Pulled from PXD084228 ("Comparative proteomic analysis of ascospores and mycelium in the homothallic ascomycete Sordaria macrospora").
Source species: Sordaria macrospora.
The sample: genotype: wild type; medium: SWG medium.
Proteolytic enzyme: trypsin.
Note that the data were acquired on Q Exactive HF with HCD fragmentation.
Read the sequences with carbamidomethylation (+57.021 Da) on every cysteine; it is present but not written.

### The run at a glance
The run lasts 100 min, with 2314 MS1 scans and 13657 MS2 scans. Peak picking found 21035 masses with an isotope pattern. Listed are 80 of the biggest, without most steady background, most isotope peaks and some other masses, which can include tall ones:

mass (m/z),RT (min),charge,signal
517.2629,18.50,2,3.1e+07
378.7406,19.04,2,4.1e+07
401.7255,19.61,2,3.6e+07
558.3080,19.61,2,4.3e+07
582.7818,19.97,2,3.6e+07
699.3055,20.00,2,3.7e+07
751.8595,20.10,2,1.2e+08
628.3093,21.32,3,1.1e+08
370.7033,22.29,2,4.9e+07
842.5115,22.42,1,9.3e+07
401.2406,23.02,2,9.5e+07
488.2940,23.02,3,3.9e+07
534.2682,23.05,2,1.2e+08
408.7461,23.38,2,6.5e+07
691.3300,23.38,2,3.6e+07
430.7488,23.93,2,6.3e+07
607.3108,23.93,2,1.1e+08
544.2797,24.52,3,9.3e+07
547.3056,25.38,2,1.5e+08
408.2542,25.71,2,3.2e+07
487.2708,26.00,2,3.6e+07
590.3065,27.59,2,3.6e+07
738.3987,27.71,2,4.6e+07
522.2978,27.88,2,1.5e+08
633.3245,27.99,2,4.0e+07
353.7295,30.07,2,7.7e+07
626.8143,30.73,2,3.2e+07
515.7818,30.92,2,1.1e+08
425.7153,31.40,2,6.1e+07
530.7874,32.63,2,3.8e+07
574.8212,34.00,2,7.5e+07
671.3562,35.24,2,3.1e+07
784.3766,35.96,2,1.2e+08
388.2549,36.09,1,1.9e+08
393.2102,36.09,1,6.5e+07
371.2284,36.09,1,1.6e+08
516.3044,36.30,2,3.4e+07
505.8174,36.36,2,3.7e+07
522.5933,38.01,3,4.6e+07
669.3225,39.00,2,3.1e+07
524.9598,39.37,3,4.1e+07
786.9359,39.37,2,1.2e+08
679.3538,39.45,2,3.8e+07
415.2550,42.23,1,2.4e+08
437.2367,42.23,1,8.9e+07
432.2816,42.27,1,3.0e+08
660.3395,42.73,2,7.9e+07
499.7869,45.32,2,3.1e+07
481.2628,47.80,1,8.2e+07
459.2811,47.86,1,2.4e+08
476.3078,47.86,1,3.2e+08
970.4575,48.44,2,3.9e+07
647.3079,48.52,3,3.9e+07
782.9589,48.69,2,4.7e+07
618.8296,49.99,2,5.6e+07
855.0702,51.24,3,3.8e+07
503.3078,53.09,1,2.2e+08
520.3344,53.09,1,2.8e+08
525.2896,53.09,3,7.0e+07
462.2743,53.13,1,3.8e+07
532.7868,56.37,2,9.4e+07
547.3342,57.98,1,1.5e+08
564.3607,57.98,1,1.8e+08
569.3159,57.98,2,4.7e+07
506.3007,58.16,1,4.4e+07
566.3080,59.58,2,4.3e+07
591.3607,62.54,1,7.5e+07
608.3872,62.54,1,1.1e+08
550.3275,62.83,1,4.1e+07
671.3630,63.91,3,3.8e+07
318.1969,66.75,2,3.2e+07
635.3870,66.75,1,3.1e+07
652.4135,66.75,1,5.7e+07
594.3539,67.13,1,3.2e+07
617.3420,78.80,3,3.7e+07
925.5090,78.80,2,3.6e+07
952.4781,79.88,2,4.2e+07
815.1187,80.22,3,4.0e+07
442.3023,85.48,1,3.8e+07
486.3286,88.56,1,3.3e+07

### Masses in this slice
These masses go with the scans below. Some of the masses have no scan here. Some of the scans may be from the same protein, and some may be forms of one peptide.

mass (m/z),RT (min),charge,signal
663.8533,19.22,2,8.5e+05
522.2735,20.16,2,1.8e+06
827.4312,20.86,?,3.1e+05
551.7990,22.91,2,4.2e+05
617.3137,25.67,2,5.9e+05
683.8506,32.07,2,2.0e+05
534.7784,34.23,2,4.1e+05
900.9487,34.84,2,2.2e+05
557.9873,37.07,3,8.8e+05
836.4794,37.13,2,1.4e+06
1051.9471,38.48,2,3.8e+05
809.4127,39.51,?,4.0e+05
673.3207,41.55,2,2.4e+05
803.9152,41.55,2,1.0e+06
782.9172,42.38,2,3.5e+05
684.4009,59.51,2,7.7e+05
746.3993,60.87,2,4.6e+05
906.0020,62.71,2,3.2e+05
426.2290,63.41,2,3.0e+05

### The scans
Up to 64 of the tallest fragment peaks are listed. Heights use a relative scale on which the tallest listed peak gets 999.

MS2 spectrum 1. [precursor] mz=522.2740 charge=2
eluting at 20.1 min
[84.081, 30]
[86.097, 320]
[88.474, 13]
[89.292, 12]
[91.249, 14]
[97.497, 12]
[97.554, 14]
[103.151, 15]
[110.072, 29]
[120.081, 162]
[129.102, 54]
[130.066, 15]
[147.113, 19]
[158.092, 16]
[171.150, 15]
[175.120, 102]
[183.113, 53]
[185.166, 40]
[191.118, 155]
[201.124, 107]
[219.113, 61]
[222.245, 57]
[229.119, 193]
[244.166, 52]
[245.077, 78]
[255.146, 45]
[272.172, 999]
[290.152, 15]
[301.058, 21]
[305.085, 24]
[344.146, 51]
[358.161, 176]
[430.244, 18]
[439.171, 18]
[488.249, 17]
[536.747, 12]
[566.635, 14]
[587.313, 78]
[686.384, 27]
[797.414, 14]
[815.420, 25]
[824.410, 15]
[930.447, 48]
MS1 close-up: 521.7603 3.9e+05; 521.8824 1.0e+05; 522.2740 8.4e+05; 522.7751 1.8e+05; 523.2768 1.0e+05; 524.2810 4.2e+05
Ion assignments:
- 175.120: y1
- 272.172: y2
- 488.249: y4
- 587.313: y5
- 686.384: y6
- 815.420: y7
- 930.447: y8
- 229.119: b2
- 358.161: b3
- 158.092: y1-NH3
- 255.146: y2-NH3
- 797.414: y7-H2O
- 201.124: a2
- 245.077: int DE
- 344.146: int DEV
- 86.097: imm. L/I
Proposed sequence: IDEVVTDPR (99%)

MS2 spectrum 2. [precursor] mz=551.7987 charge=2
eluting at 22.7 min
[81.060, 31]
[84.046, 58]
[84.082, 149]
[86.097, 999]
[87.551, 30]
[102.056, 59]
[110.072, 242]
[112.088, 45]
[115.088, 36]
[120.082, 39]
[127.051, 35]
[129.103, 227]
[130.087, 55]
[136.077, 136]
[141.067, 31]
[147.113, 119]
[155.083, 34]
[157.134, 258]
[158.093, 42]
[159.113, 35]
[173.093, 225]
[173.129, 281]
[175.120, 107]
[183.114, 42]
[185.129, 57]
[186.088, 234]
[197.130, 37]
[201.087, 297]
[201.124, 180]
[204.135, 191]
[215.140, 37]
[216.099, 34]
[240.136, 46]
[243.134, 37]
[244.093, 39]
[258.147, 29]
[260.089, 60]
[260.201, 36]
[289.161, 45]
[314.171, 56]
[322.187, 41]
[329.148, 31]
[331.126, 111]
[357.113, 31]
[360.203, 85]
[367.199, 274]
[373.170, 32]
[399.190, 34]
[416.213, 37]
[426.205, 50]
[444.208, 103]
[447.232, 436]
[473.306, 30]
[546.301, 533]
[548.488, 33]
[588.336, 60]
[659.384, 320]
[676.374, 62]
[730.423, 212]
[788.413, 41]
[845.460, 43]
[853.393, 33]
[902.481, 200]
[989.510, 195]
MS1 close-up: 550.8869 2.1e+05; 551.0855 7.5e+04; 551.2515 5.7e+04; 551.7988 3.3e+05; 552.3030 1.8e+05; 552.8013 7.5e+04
Ion assignments:
- 175.120: y1
- 289.161: y3
- 360.203: y4
- 447.232: y5
- 546.301: y6
- 659.384: y7
- 730.423: y8
- 845.460: y9
- 902.481: y10
- 989.510: y11
- 201.124: b2
- 258.147: b3
- 373.170: b4
- 444.208: b5
- 158.093: y1-NH3
- 183.114: b2-H2O
- 240.136: b3-H2O
- 426.205: b5-H2O
- 173.129: a2
- 416.213: a5
- 157.134: int AL-CO
- 185.129: int AL
- 186.088: int AGG
- 216.099: int SAG
- 244.093: int GDA
- 260.089: int SGD
- 331.126: int SGDA
- 86.097: imm. L/I
- 112.088: imm. R-NH3
Proposed sequence: LSGDALVSAGGR (99%)

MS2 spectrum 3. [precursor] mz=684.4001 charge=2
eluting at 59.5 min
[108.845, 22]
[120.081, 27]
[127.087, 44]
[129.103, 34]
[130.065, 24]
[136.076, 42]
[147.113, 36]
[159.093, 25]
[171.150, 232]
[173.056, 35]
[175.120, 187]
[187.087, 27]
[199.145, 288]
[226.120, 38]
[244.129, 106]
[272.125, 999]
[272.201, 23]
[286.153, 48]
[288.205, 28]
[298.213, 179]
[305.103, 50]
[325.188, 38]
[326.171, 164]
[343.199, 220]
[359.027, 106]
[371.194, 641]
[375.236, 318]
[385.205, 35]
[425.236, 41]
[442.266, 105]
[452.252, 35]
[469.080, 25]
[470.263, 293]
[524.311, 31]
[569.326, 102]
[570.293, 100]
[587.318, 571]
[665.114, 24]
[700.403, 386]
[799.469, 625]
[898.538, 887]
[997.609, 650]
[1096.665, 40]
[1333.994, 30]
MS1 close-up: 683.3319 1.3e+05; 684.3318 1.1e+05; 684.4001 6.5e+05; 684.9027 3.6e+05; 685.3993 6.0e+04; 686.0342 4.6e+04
Ion assignments:
- 175.120: y1
- 288.205: y2
- 375.236: y3
- 587.318: y5
- 700.403: y6
- 799.469: y7
- 898.538: y8
- 997.609: y9
- 1096.665: y10
- 173.056: b2
- 272.125: b3
- 371.194: b4
- 470.263: b5
- 569.326: b6
- 570.293: y5-NH3
- 452.252: b5-H2O
- 244.129: a3
- 343.199: a4
- 442.266: a5
- 171.150: int VV-CO
- 199.145: int VV
- 298.213: int VVV
- 326.171: int LPD
Proposed sequence: GDVVVVVLPDSIR (99%)

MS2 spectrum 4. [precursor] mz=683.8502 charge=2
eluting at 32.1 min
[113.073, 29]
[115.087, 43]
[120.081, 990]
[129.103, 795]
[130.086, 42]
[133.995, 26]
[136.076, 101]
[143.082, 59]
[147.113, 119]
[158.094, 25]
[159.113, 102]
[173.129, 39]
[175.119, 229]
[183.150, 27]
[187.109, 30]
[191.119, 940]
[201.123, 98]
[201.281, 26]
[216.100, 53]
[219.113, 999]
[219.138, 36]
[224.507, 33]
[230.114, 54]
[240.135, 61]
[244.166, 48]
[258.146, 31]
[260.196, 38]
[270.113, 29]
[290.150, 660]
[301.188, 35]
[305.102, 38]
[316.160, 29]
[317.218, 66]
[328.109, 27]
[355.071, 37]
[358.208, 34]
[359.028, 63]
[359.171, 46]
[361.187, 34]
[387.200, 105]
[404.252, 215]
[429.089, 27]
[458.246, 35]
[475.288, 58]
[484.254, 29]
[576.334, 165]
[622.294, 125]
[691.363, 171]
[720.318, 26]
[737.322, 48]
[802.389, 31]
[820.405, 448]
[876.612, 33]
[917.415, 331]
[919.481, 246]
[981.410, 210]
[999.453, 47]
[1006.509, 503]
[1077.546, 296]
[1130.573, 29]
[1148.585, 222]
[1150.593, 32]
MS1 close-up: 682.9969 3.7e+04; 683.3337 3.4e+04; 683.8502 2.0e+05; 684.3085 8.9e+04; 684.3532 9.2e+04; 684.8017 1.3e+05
Ion assignments:
- 147.113: y1
- 260.196: y2
- 317.218: y3
- 404.252: y4
- 475.288: y5
- 576.334: y6
- 691.363: y7
- 820.405: y8
- 919.481: y9
- 1006.509: y10
- 1077.546: y11
- 1148.585: y12
- 219.113: b2
- 290.150: b3
- 361.187: b4
- 129.103: y1-H2O
- 130.086: y1-NH3
- 802.389: y8-H2O
- 1130.573: y12-H2O
- 191.119: a2
- 115.087: int AA-CO
- 143.082: int AA
- 159.113: int SV-CO
- 187.109: int SV
- 216.100: int ASG
- 230.114: int AAS
- 240.135: int ASV-H2O
- 258.146: int ASV
- 120.081: imm. F
Proposed sequence: AFAASVEDTASGLK (99%)

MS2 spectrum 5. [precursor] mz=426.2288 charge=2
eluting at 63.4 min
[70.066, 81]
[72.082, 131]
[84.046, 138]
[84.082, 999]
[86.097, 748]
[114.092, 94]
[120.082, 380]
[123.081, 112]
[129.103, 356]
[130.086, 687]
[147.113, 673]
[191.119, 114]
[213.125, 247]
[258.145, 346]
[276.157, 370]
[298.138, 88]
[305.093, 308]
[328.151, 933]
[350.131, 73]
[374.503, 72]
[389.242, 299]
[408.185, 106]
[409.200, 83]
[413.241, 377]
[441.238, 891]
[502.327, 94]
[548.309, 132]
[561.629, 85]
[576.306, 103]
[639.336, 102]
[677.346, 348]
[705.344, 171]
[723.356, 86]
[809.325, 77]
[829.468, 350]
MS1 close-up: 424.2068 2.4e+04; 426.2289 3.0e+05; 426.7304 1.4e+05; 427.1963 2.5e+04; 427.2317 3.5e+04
Ion assignments:
- 147.113: y1
- 276.157: y2
- 389.242: y3
- 502.327: y4
- 350.131: b3
- 576.306: b5
- 705.344: b6
- 129.103: y1-H2O
- 130.086: y1-NH3
- 258.145: y2-H2O
- 548.309: a5
- 413.241: int EGLL
- 84.046: imm. E-H2O
- 84.082: imm. K-NH3
- 86.097: imm. L/I
Proposed sequence: YEGLLEK (95%)

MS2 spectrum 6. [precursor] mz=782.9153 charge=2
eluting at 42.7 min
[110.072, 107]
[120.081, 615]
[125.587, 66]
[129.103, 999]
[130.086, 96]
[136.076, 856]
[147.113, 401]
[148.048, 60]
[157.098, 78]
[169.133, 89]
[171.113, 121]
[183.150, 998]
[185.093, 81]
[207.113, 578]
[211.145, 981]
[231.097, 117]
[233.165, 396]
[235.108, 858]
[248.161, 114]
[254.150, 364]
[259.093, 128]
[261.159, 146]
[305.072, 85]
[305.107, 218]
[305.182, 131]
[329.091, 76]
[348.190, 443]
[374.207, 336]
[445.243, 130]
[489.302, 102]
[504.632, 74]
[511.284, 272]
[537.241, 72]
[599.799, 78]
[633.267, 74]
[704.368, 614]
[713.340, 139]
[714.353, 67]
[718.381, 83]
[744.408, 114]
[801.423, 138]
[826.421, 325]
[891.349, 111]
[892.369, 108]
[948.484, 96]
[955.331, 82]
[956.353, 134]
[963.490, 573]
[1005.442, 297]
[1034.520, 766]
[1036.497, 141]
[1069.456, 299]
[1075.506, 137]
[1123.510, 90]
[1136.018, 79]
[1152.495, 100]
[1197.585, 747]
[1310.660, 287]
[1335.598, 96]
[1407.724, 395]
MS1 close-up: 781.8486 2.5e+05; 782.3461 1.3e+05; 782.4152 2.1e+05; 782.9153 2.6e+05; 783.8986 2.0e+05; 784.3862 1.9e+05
Ion assignments: none
Proposed sequence: no confident match

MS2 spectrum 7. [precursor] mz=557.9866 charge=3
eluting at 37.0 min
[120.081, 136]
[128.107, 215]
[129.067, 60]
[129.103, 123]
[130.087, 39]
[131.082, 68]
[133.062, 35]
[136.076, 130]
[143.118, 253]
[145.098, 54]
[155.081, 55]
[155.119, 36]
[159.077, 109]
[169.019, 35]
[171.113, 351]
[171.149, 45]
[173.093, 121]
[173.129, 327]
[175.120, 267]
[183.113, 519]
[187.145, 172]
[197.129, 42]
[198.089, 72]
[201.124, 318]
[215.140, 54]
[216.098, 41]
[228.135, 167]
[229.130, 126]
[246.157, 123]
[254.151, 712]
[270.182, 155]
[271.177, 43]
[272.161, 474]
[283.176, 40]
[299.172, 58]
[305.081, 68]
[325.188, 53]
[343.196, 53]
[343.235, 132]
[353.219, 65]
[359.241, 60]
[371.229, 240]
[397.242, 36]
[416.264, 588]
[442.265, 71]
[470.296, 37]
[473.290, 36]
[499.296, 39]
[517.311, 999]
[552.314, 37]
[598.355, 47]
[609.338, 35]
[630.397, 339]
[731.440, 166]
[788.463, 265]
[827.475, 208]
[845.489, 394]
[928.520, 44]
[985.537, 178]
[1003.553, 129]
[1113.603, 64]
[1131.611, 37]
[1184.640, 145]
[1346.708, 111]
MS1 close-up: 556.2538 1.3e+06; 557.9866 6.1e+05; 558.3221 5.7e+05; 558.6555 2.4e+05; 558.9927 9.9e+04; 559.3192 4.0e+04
Ion assignments:
- 175.120: y1
- 246.157: y2
- 359.241: y3
- 416.264: y4
- 517.311: y5
- 630.397: y6
- 731.440: y7
- 788.463: y8
- 845.489: y9
- 1003.553: y11
- 1131.611: y13
- 201.124: b2
- 272.161: b3
- 371.229: b4
- 470.296: b5
- 598.355: b7
- 827.475: b10
- 229.130: y2-NH3
- 499.296: y5-H2O
- 928.520: y10-H2O
- 985.537: y11-H2O
- 1113.603: y13-H2O
- 1184.640: y14-H2O
- 183.113: b2-H2O
- 254.151: b3-H2O
- 353.219: b4-H2O
- 173.129: a2
- 343.235: a4
- 552.314: prec-NH3+++
- 129.067: int AG
- 131.082: int GT-CO
- 143.118: int AV-CO
- 145.098: int TA-CO
- 155.081: int TA-H2O
- 159.077: int GT
- 171.113: int AV
- 173.093: int TA
- 187.145: int TI-CO
- 197.129: int TI-H2O
- 198.089: int GTG-H2O
- 215.140: int TI
- 216.098: int GTG
- 228.135: int VAG
- 270.182: int AVV
- 299.172: int VAGA
- 343.196: int TGIA
Proposed sequence: VTAVVAGAGTGGTITGIAR (99%)

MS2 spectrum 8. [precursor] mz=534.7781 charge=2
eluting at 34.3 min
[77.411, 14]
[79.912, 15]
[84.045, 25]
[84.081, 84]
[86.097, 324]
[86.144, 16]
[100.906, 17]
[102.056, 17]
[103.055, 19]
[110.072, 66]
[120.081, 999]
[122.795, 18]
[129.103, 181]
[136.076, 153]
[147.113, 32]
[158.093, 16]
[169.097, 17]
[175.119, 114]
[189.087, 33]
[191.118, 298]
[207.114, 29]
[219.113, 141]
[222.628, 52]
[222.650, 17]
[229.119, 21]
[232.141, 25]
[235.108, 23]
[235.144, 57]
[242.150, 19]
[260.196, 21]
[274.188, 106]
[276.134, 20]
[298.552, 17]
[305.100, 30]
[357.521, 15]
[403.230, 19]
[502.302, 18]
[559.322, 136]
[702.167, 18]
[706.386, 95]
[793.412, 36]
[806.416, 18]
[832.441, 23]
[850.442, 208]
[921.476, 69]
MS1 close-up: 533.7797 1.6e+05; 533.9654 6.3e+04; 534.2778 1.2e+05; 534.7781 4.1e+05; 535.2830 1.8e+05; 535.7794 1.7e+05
Ion assignments:
- 175.119: y1
- 274.188: y2
- 403.230: y3
- 502.302: y4
- 559.322: y5
- 706.386: y6
- 793.412: y7
- 850.442: y8
- 921.476: y9
- 219.113: b2
- 276.134: b3
- 158.093: y1-NH3
- 832.441: y8-H2O
- 191.118: a2
- 207.114: int SF-CO
- 229.119: int VE
- 235.108: int SF
- 84.045: imm. E-H2O
- 102.056: imm. E
- 120.081: imm. F
Proposed sequence: FAGSFGVEVR (99%)

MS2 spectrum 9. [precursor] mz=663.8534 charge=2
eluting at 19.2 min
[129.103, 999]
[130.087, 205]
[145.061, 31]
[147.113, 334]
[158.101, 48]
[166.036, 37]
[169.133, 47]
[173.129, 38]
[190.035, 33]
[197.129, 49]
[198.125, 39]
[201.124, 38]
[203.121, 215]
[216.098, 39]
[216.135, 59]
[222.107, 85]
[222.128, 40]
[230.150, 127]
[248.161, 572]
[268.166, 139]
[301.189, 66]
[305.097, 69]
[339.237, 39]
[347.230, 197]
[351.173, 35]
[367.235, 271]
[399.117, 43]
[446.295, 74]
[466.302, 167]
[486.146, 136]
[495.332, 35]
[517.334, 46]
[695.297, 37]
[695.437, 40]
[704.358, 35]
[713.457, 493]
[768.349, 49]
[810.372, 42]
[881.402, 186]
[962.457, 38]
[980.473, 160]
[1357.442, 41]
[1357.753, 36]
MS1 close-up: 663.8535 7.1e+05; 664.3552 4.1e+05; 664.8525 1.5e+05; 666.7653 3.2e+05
Ion assignments:
- 147.113: y1
- 248.161: y2
- 347.230: y3
- 446.295: y4
- 517.334: y5
- 713.457: y7
- 399.117: b4
- 486.146: b5
- 810.372: b8
- 881.402: b9
- 980.473: b10
- 129.103: y1-H2O
- 130.087: y1-NH3
- 230.150: y2-H2O
- 695.437: y7-H2O
- 962.457: b10-H2O
- 145.061: int GS
- 169.133: int PV-CO
- 173.129: int VT-CO
- 197.129: int PV
- 198.125: int SK-H2O
- 201.124: int VT
- 216.135: int SK
- 268.166: int PVA
- 367.235: int PVAV
- 466.302: int PVAVV
Proposed sequence: (-17.03)-QDDGSKPVAVVTK (99%)

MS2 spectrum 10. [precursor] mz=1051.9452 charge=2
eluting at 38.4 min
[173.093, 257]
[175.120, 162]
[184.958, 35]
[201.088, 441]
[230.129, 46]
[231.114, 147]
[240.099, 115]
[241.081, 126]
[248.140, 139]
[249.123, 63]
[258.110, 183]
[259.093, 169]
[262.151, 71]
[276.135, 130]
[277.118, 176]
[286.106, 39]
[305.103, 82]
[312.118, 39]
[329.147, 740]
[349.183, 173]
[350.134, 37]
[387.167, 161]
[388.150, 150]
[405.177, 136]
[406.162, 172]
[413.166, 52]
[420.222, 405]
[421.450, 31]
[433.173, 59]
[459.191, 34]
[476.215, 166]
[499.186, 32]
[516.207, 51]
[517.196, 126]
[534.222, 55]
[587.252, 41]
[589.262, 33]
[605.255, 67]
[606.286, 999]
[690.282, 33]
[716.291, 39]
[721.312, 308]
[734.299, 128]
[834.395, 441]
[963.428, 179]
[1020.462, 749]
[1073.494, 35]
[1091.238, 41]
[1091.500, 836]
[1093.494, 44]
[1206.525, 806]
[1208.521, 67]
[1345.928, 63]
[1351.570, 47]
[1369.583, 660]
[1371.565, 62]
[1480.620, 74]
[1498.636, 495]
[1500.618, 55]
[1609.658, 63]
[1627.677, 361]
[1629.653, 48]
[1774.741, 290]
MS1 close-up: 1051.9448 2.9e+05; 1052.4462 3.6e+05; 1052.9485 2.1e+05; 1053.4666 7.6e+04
Ion assignments:
- 175.120: y1
- 262.151: y2
- 349.183: y3
- 420.222: y4
- 606.286: y6
- 721.312: y7
- 834.395: y8
- 963.428: y9
- 1020.462: y10
- 1091.500: y11
- 1206.525: y12
- 1369.583: y13
- 1498.636: y14
- 1627.677: y15
- 1774.741: y16
- 201.088: b2
- 329.147: b3
- 476.215: b4
- 605.255: b5
- 734.299: b6
- 589.262: y6-NH3
- 1073.494: y11-H2O
- 1351.570: y13-H2O
- 1480.620: y14-H2O
- 1609.658: y15-H2O
- 312.118: b3-NH3
- 459.191: b4-NH3
- 587.252: b5-H2O
- 716.291: b6-H2O
- 173.093: a2
- 240.099: int EQ-H2O
- 241.081: int EE-H2O
- 248.140: int QF-CO
- 249.123: int FE-CO
- 258.110: int EQ
- 259.093: int EE
- 276.135: int QF
- 277.118: int FE
- 350.134: int YDA
- 387.167: int EQF-H2O
- 388.150: int FEE-H2O
- 405.177: int EQF
- 406.162: int FEE
- 534.222: int EQFE
Proposed sequence: AEQFEEYDAGELDGEASSR (99%)

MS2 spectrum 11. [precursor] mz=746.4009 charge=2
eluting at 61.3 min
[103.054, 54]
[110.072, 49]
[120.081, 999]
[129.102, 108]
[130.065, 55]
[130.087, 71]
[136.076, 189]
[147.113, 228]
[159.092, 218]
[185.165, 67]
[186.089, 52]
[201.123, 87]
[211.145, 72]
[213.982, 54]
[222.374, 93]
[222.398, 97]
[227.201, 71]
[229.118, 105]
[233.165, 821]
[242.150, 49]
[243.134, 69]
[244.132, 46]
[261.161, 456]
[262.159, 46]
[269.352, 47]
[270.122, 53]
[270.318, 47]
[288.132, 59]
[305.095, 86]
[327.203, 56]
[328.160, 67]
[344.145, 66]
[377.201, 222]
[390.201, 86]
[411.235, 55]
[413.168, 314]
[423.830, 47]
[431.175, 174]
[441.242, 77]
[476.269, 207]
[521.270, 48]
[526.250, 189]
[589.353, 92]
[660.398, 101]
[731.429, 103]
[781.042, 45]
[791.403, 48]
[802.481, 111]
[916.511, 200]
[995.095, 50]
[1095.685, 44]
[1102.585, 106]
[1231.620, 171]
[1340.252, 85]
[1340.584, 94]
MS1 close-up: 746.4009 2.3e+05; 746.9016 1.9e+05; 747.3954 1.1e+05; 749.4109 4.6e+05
Ion assignments:
- 147.113: y1
- 377.201: y3
- 476.269: y4
- 589.353: y5
- 660.398: y6
- 731.429: y7
- 802.481: y8
- 916.511: y9
- 1102.585: y10
- 1231.620: y11
- 261.161: b2
- 390.201: b3
- 129.102: y1-H2O
- 130.087: y1-NH3
- 233.165: a2
- 186.089: int NA
- 201.123: int VT
- 243.134: int LE
- 327.203: int AAAI
- 328.160: int NAAA
- 120.081: imm. F
- 159.092: imm. W
Proposed sequence: FLEWNAAAIVTEK (99%)

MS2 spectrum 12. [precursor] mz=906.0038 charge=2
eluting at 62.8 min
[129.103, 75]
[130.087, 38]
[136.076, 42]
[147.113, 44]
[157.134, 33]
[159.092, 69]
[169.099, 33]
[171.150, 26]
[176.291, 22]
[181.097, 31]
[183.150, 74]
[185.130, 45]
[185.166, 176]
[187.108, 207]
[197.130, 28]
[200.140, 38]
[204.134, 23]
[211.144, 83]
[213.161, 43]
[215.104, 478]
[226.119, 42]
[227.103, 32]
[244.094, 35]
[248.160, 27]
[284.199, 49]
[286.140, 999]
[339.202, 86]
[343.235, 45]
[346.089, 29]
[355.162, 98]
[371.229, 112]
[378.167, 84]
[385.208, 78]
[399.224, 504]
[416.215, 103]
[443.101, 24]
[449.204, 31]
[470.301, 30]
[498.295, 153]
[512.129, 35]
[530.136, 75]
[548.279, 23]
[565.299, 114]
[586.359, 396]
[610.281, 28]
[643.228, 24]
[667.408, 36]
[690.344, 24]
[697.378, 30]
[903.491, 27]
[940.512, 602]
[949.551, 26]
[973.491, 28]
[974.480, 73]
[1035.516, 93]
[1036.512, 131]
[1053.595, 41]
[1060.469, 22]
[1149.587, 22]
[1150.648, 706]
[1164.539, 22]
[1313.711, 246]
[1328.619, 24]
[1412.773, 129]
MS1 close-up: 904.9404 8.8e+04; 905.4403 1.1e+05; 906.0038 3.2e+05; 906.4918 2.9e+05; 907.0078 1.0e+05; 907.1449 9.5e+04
Ion assignments:
- 147.113: y1
- 248.160: y2
- 586.359: y5
- 940.512: y8
- 1053.595: y9
- 1150.648: y10
- 1313.711: y11
- 1412.773: y12
- 215.104: b2
- 286.140: b3
- 399.224: b4
- 498.295: b5
- 129.103: y1-H2O
- 130.087: y1-NH3
- 187.108: a2
- 371.229: a4
- 470.301: a5
- 157.134: int AI-CO
- 183.150: int PL-CO
- 185.130: int AI
- 185.166: int IV-CO
- 211.144: int PL
- 213.161: int IV
- 226.119: int QP
- 227.103: int PE
- 284.199: int VAI
- 339.202: int QPI
- 355.162: int PEQ
- 565.299: int PLPEQ
- 136.076: imm. Y
Proposed sequence: DVAIVYPLPEQPIQTK (99%)

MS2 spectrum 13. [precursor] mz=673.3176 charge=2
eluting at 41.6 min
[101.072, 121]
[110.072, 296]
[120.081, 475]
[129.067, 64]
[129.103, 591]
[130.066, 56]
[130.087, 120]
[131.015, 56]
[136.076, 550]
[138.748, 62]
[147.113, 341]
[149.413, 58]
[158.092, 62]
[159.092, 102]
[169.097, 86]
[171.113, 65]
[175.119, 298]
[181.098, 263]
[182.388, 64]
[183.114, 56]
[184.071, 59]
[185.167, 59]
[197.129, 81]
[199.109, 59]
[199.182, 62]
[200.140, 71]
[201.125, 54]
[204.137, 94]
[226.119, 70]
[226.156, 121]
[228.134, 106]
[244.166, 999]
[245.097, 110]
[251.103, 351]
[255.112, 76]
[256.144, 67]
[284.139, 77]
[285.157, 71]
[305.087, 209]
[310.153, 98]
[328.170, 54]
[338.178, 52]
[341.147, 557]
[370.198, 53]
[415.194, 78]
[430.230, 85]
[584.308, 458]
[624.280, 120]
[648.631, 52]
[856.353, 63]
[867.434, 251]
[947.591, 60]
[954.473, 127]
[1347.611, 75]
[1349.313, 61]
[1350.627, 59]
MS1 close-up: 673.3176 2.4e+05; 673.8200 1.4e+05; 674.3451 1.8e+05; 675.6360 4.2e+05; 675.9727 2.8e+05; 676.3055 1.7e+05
Ion assignments:
- 147.113: y1
- 244.166: y2
- 584.308: y5
- 867.434: y7
- 954.473: y8
- 245.097: b2
- 129.103: y1-H2O
- 130.087: y1-NH3
- 226.156: y2-H2O
- 284.139: y5-NH3++
- 181.098: b2-CH4SO
- 328.170: b3-CH4SO
- 341.147: int PQD
- 624.280: int PWPQD
- 101.072: imm. Q
- 120.081: imm. F
- 159.092: imm. W
Proposed sequence: M(+15.99)PFSPWPQDPK (99%)

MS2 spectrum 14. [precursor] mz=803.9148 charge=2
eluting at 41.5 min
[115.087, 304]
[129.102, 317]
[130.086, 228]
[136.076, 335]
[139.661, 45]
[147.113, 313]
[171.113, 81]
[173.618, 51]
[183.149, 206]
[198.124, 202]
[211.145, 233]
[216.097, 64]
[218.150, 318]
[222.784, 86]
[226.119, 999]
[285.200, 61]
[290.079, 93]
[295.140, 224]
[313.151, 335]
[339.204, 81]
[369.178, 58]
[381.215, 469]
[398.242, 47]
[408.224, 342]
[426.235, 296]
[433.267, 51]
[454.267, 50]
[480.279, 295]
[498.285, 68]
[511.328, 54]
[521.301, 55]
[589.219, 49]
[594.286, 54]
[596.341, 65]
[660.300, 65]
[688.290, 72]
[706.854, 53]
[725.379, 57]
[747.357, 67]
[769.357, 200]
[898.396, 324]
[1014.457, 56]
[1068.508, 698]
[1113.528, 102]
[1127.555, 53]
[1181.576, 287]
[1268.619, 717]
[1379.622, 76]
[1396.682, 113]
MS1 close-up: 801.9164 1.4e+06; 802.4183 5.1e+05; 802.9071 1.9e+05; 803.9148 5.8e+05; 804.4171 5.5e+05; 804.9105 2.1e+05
Ion assignments:
- 147.113: y1
- 218.150: y2
- 381.215: y3
- 480.279: y4
- 769.357: y6
- 898.396: y7
- 1068.508: y9
- 1181.576: y10
- 1268.619: y11
- 1396.682: y12
- 211.145: b2
- 339.204: b3
- 426.235: b4
- 596.341: b6
- 1127.555: b10
- 129.102: y1-H2O
- 130.086: y1-NH3
- 408.224: b4-H2O
- 521.301: b5-H2O
- 183.149: a2
- 398.242: a4
- 171.113: int LG
- 198.124: int PQ-CO
- 216.097: int QS
- 226.119: int PQ
- 290.079: int EC
- 295.140: int PQS-H2O
- 313.151: int PQS
- 136.076: imm. Y
Proposed sequence: IPQSLGIECEVYAK (99%)

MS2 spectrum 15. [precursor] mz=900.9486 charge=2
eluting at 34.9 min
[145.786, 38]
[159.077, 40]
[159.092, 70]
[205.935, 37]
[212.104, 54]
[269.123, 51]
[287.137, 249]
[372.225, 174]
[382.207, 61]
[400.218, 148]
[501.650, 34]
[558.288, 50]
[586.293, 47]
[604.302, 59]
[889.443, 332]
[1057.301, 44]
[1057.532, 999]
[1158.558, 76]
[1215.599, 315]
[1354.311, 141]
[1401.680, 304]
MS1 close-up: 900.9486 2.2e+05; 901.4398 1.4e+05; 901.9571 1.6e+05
Ion assignments:
- 604.302: y6
- 889.443: y9
- 1057.532: y11
- 1158.558: y12
- 1215.599: y13
- 1401.680: y14
- 159.077: b2
- 287.137: b4
- 400.218: b5
- 586.293: b6
- 212.104: b3-H2O
- 269.123: b4-H2O
- 382.207: b5-H2O
- 372.225: a5
- 159.092: imm. W
Proposed sequence: SAAGIWGTPAPSTPTSGSR (90%)

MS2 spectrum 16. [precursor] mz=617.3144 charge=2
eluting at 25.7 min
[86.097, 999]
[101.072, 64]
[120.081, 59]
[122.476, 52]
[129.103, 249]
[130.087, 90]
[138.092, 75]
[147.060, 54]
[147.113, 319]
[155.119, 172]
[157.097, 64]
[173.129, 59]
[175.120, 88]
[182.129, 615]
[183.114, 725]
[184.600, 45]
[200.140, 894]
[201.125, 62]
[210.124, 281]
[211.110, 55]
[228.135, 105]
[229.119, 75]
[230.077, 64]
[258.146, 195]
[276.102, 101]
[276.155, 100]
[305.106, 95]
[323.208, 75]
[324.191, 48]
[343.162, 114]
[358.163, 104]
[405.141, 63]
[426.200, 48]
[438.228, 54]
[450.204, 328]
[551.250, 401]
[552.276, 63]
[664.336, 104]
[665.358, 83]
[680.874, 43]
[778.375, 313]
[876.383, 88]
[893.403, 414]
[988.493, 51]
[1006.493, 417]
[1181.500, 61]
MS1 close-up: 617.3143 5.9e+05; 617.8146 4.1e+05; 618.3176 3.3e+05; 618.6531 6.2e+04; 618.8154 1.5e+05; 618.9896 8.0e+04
Ion assignments: none
Proposed sequence: no reliable match

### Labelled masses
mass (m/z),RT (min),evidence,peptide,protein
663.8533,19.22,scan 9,(-17.03)-QDDGSKPVAVVTK,Cystathionine beta-synthase (A0A8S8ZJL7)
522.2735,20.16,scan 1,IDEVVTDPR,Cystathionine beta-synthase (A0A8S8ZJL7)
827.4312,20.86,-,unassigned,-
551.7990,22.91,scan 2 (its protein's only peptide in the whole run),LSGDALVSAGGR,Phosphoribosylglycinamide synthetase C-domain domain-containing protein (A0A8S8ZEJ9) (rests on one peptide)
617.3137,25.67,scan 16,unassigned,-
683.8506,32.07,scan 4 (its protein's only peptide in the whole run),AFAASVEDTASGLK,Sorting nexin-4 (A0A8S8ZZN3) (rests on one peptide)
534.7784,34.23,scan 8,FAGSFGVEVR,S-adenosylmethionine-dependent methyltransferase-like protein (A0A8S8ZDW9)
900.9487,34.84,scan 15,SAAGIWGTPAPSTPTSGSR,ENTH domain-containing protein (A0A8S8ZQG7)
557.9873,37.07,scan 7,VTAVVAGAGTGGTITGIAR,Cystathionine beta-synthase (A0A8S8ZJL7)
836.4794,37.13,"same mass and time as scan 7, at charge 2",VTAVVAGAGTGGTITGIAR,Cystathionine beta-synthase (A0A8S8ZJL7)
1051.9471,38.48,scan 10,AEQFEEYDAGELDGEASSR,ENTH domain-containing protein (A0A8S8ZQG7)
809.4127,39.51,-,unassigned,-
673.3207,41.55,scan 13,M(+15.99)PFSPWPQDPK,Methyltransferase (A0A8S8ZKD6)
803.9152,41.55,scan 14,IPQSLGIECEVYAK,Cystathionine beta-synthase (A0A8S8ZJL7)
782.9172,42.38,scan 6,unassigned,-
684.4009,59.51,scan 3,GDVVVVVLPDSIR,Cystathionine beta-synthase (A0A8S8ZJL7)
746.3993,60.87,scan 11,FLEWNAAAIVTEK,Cystathionine beta-synthase (A0A8S8ZJL7)
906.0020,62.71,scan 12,DVAIVYPLPEQPIQTK,S-adenosylmethionine-dependent methyltransferase-like protein (A0A8S8ZDW9)
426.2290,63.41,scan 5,YEGLLEK,PAC1

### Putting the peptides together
- Scans 1, 3, 7, 9, 11 and 14: 6 peptides of Cystathionine beta-synthase (SMACR_09602, A0A8S8ZJL7). These scans cover residues 35-48, 188-206, 310-322, 454-462 and 490-515 of its 527 residues.
- Scans 8 and 12: 2 peptides of S-adenosylmethionine-dependent methyltransferase-like protein (SMACR_01917, A0A8S8ZDW9). These scans cover residues 325-340 and 437-446 of its 459 residues.
- Scans 10 and 15: 2 peptides of ENTH domain-containing protein (SMACR_01405, A0A8S8ZQG7). These scans cover residues 181-199 and 430-448 of its 462 residues.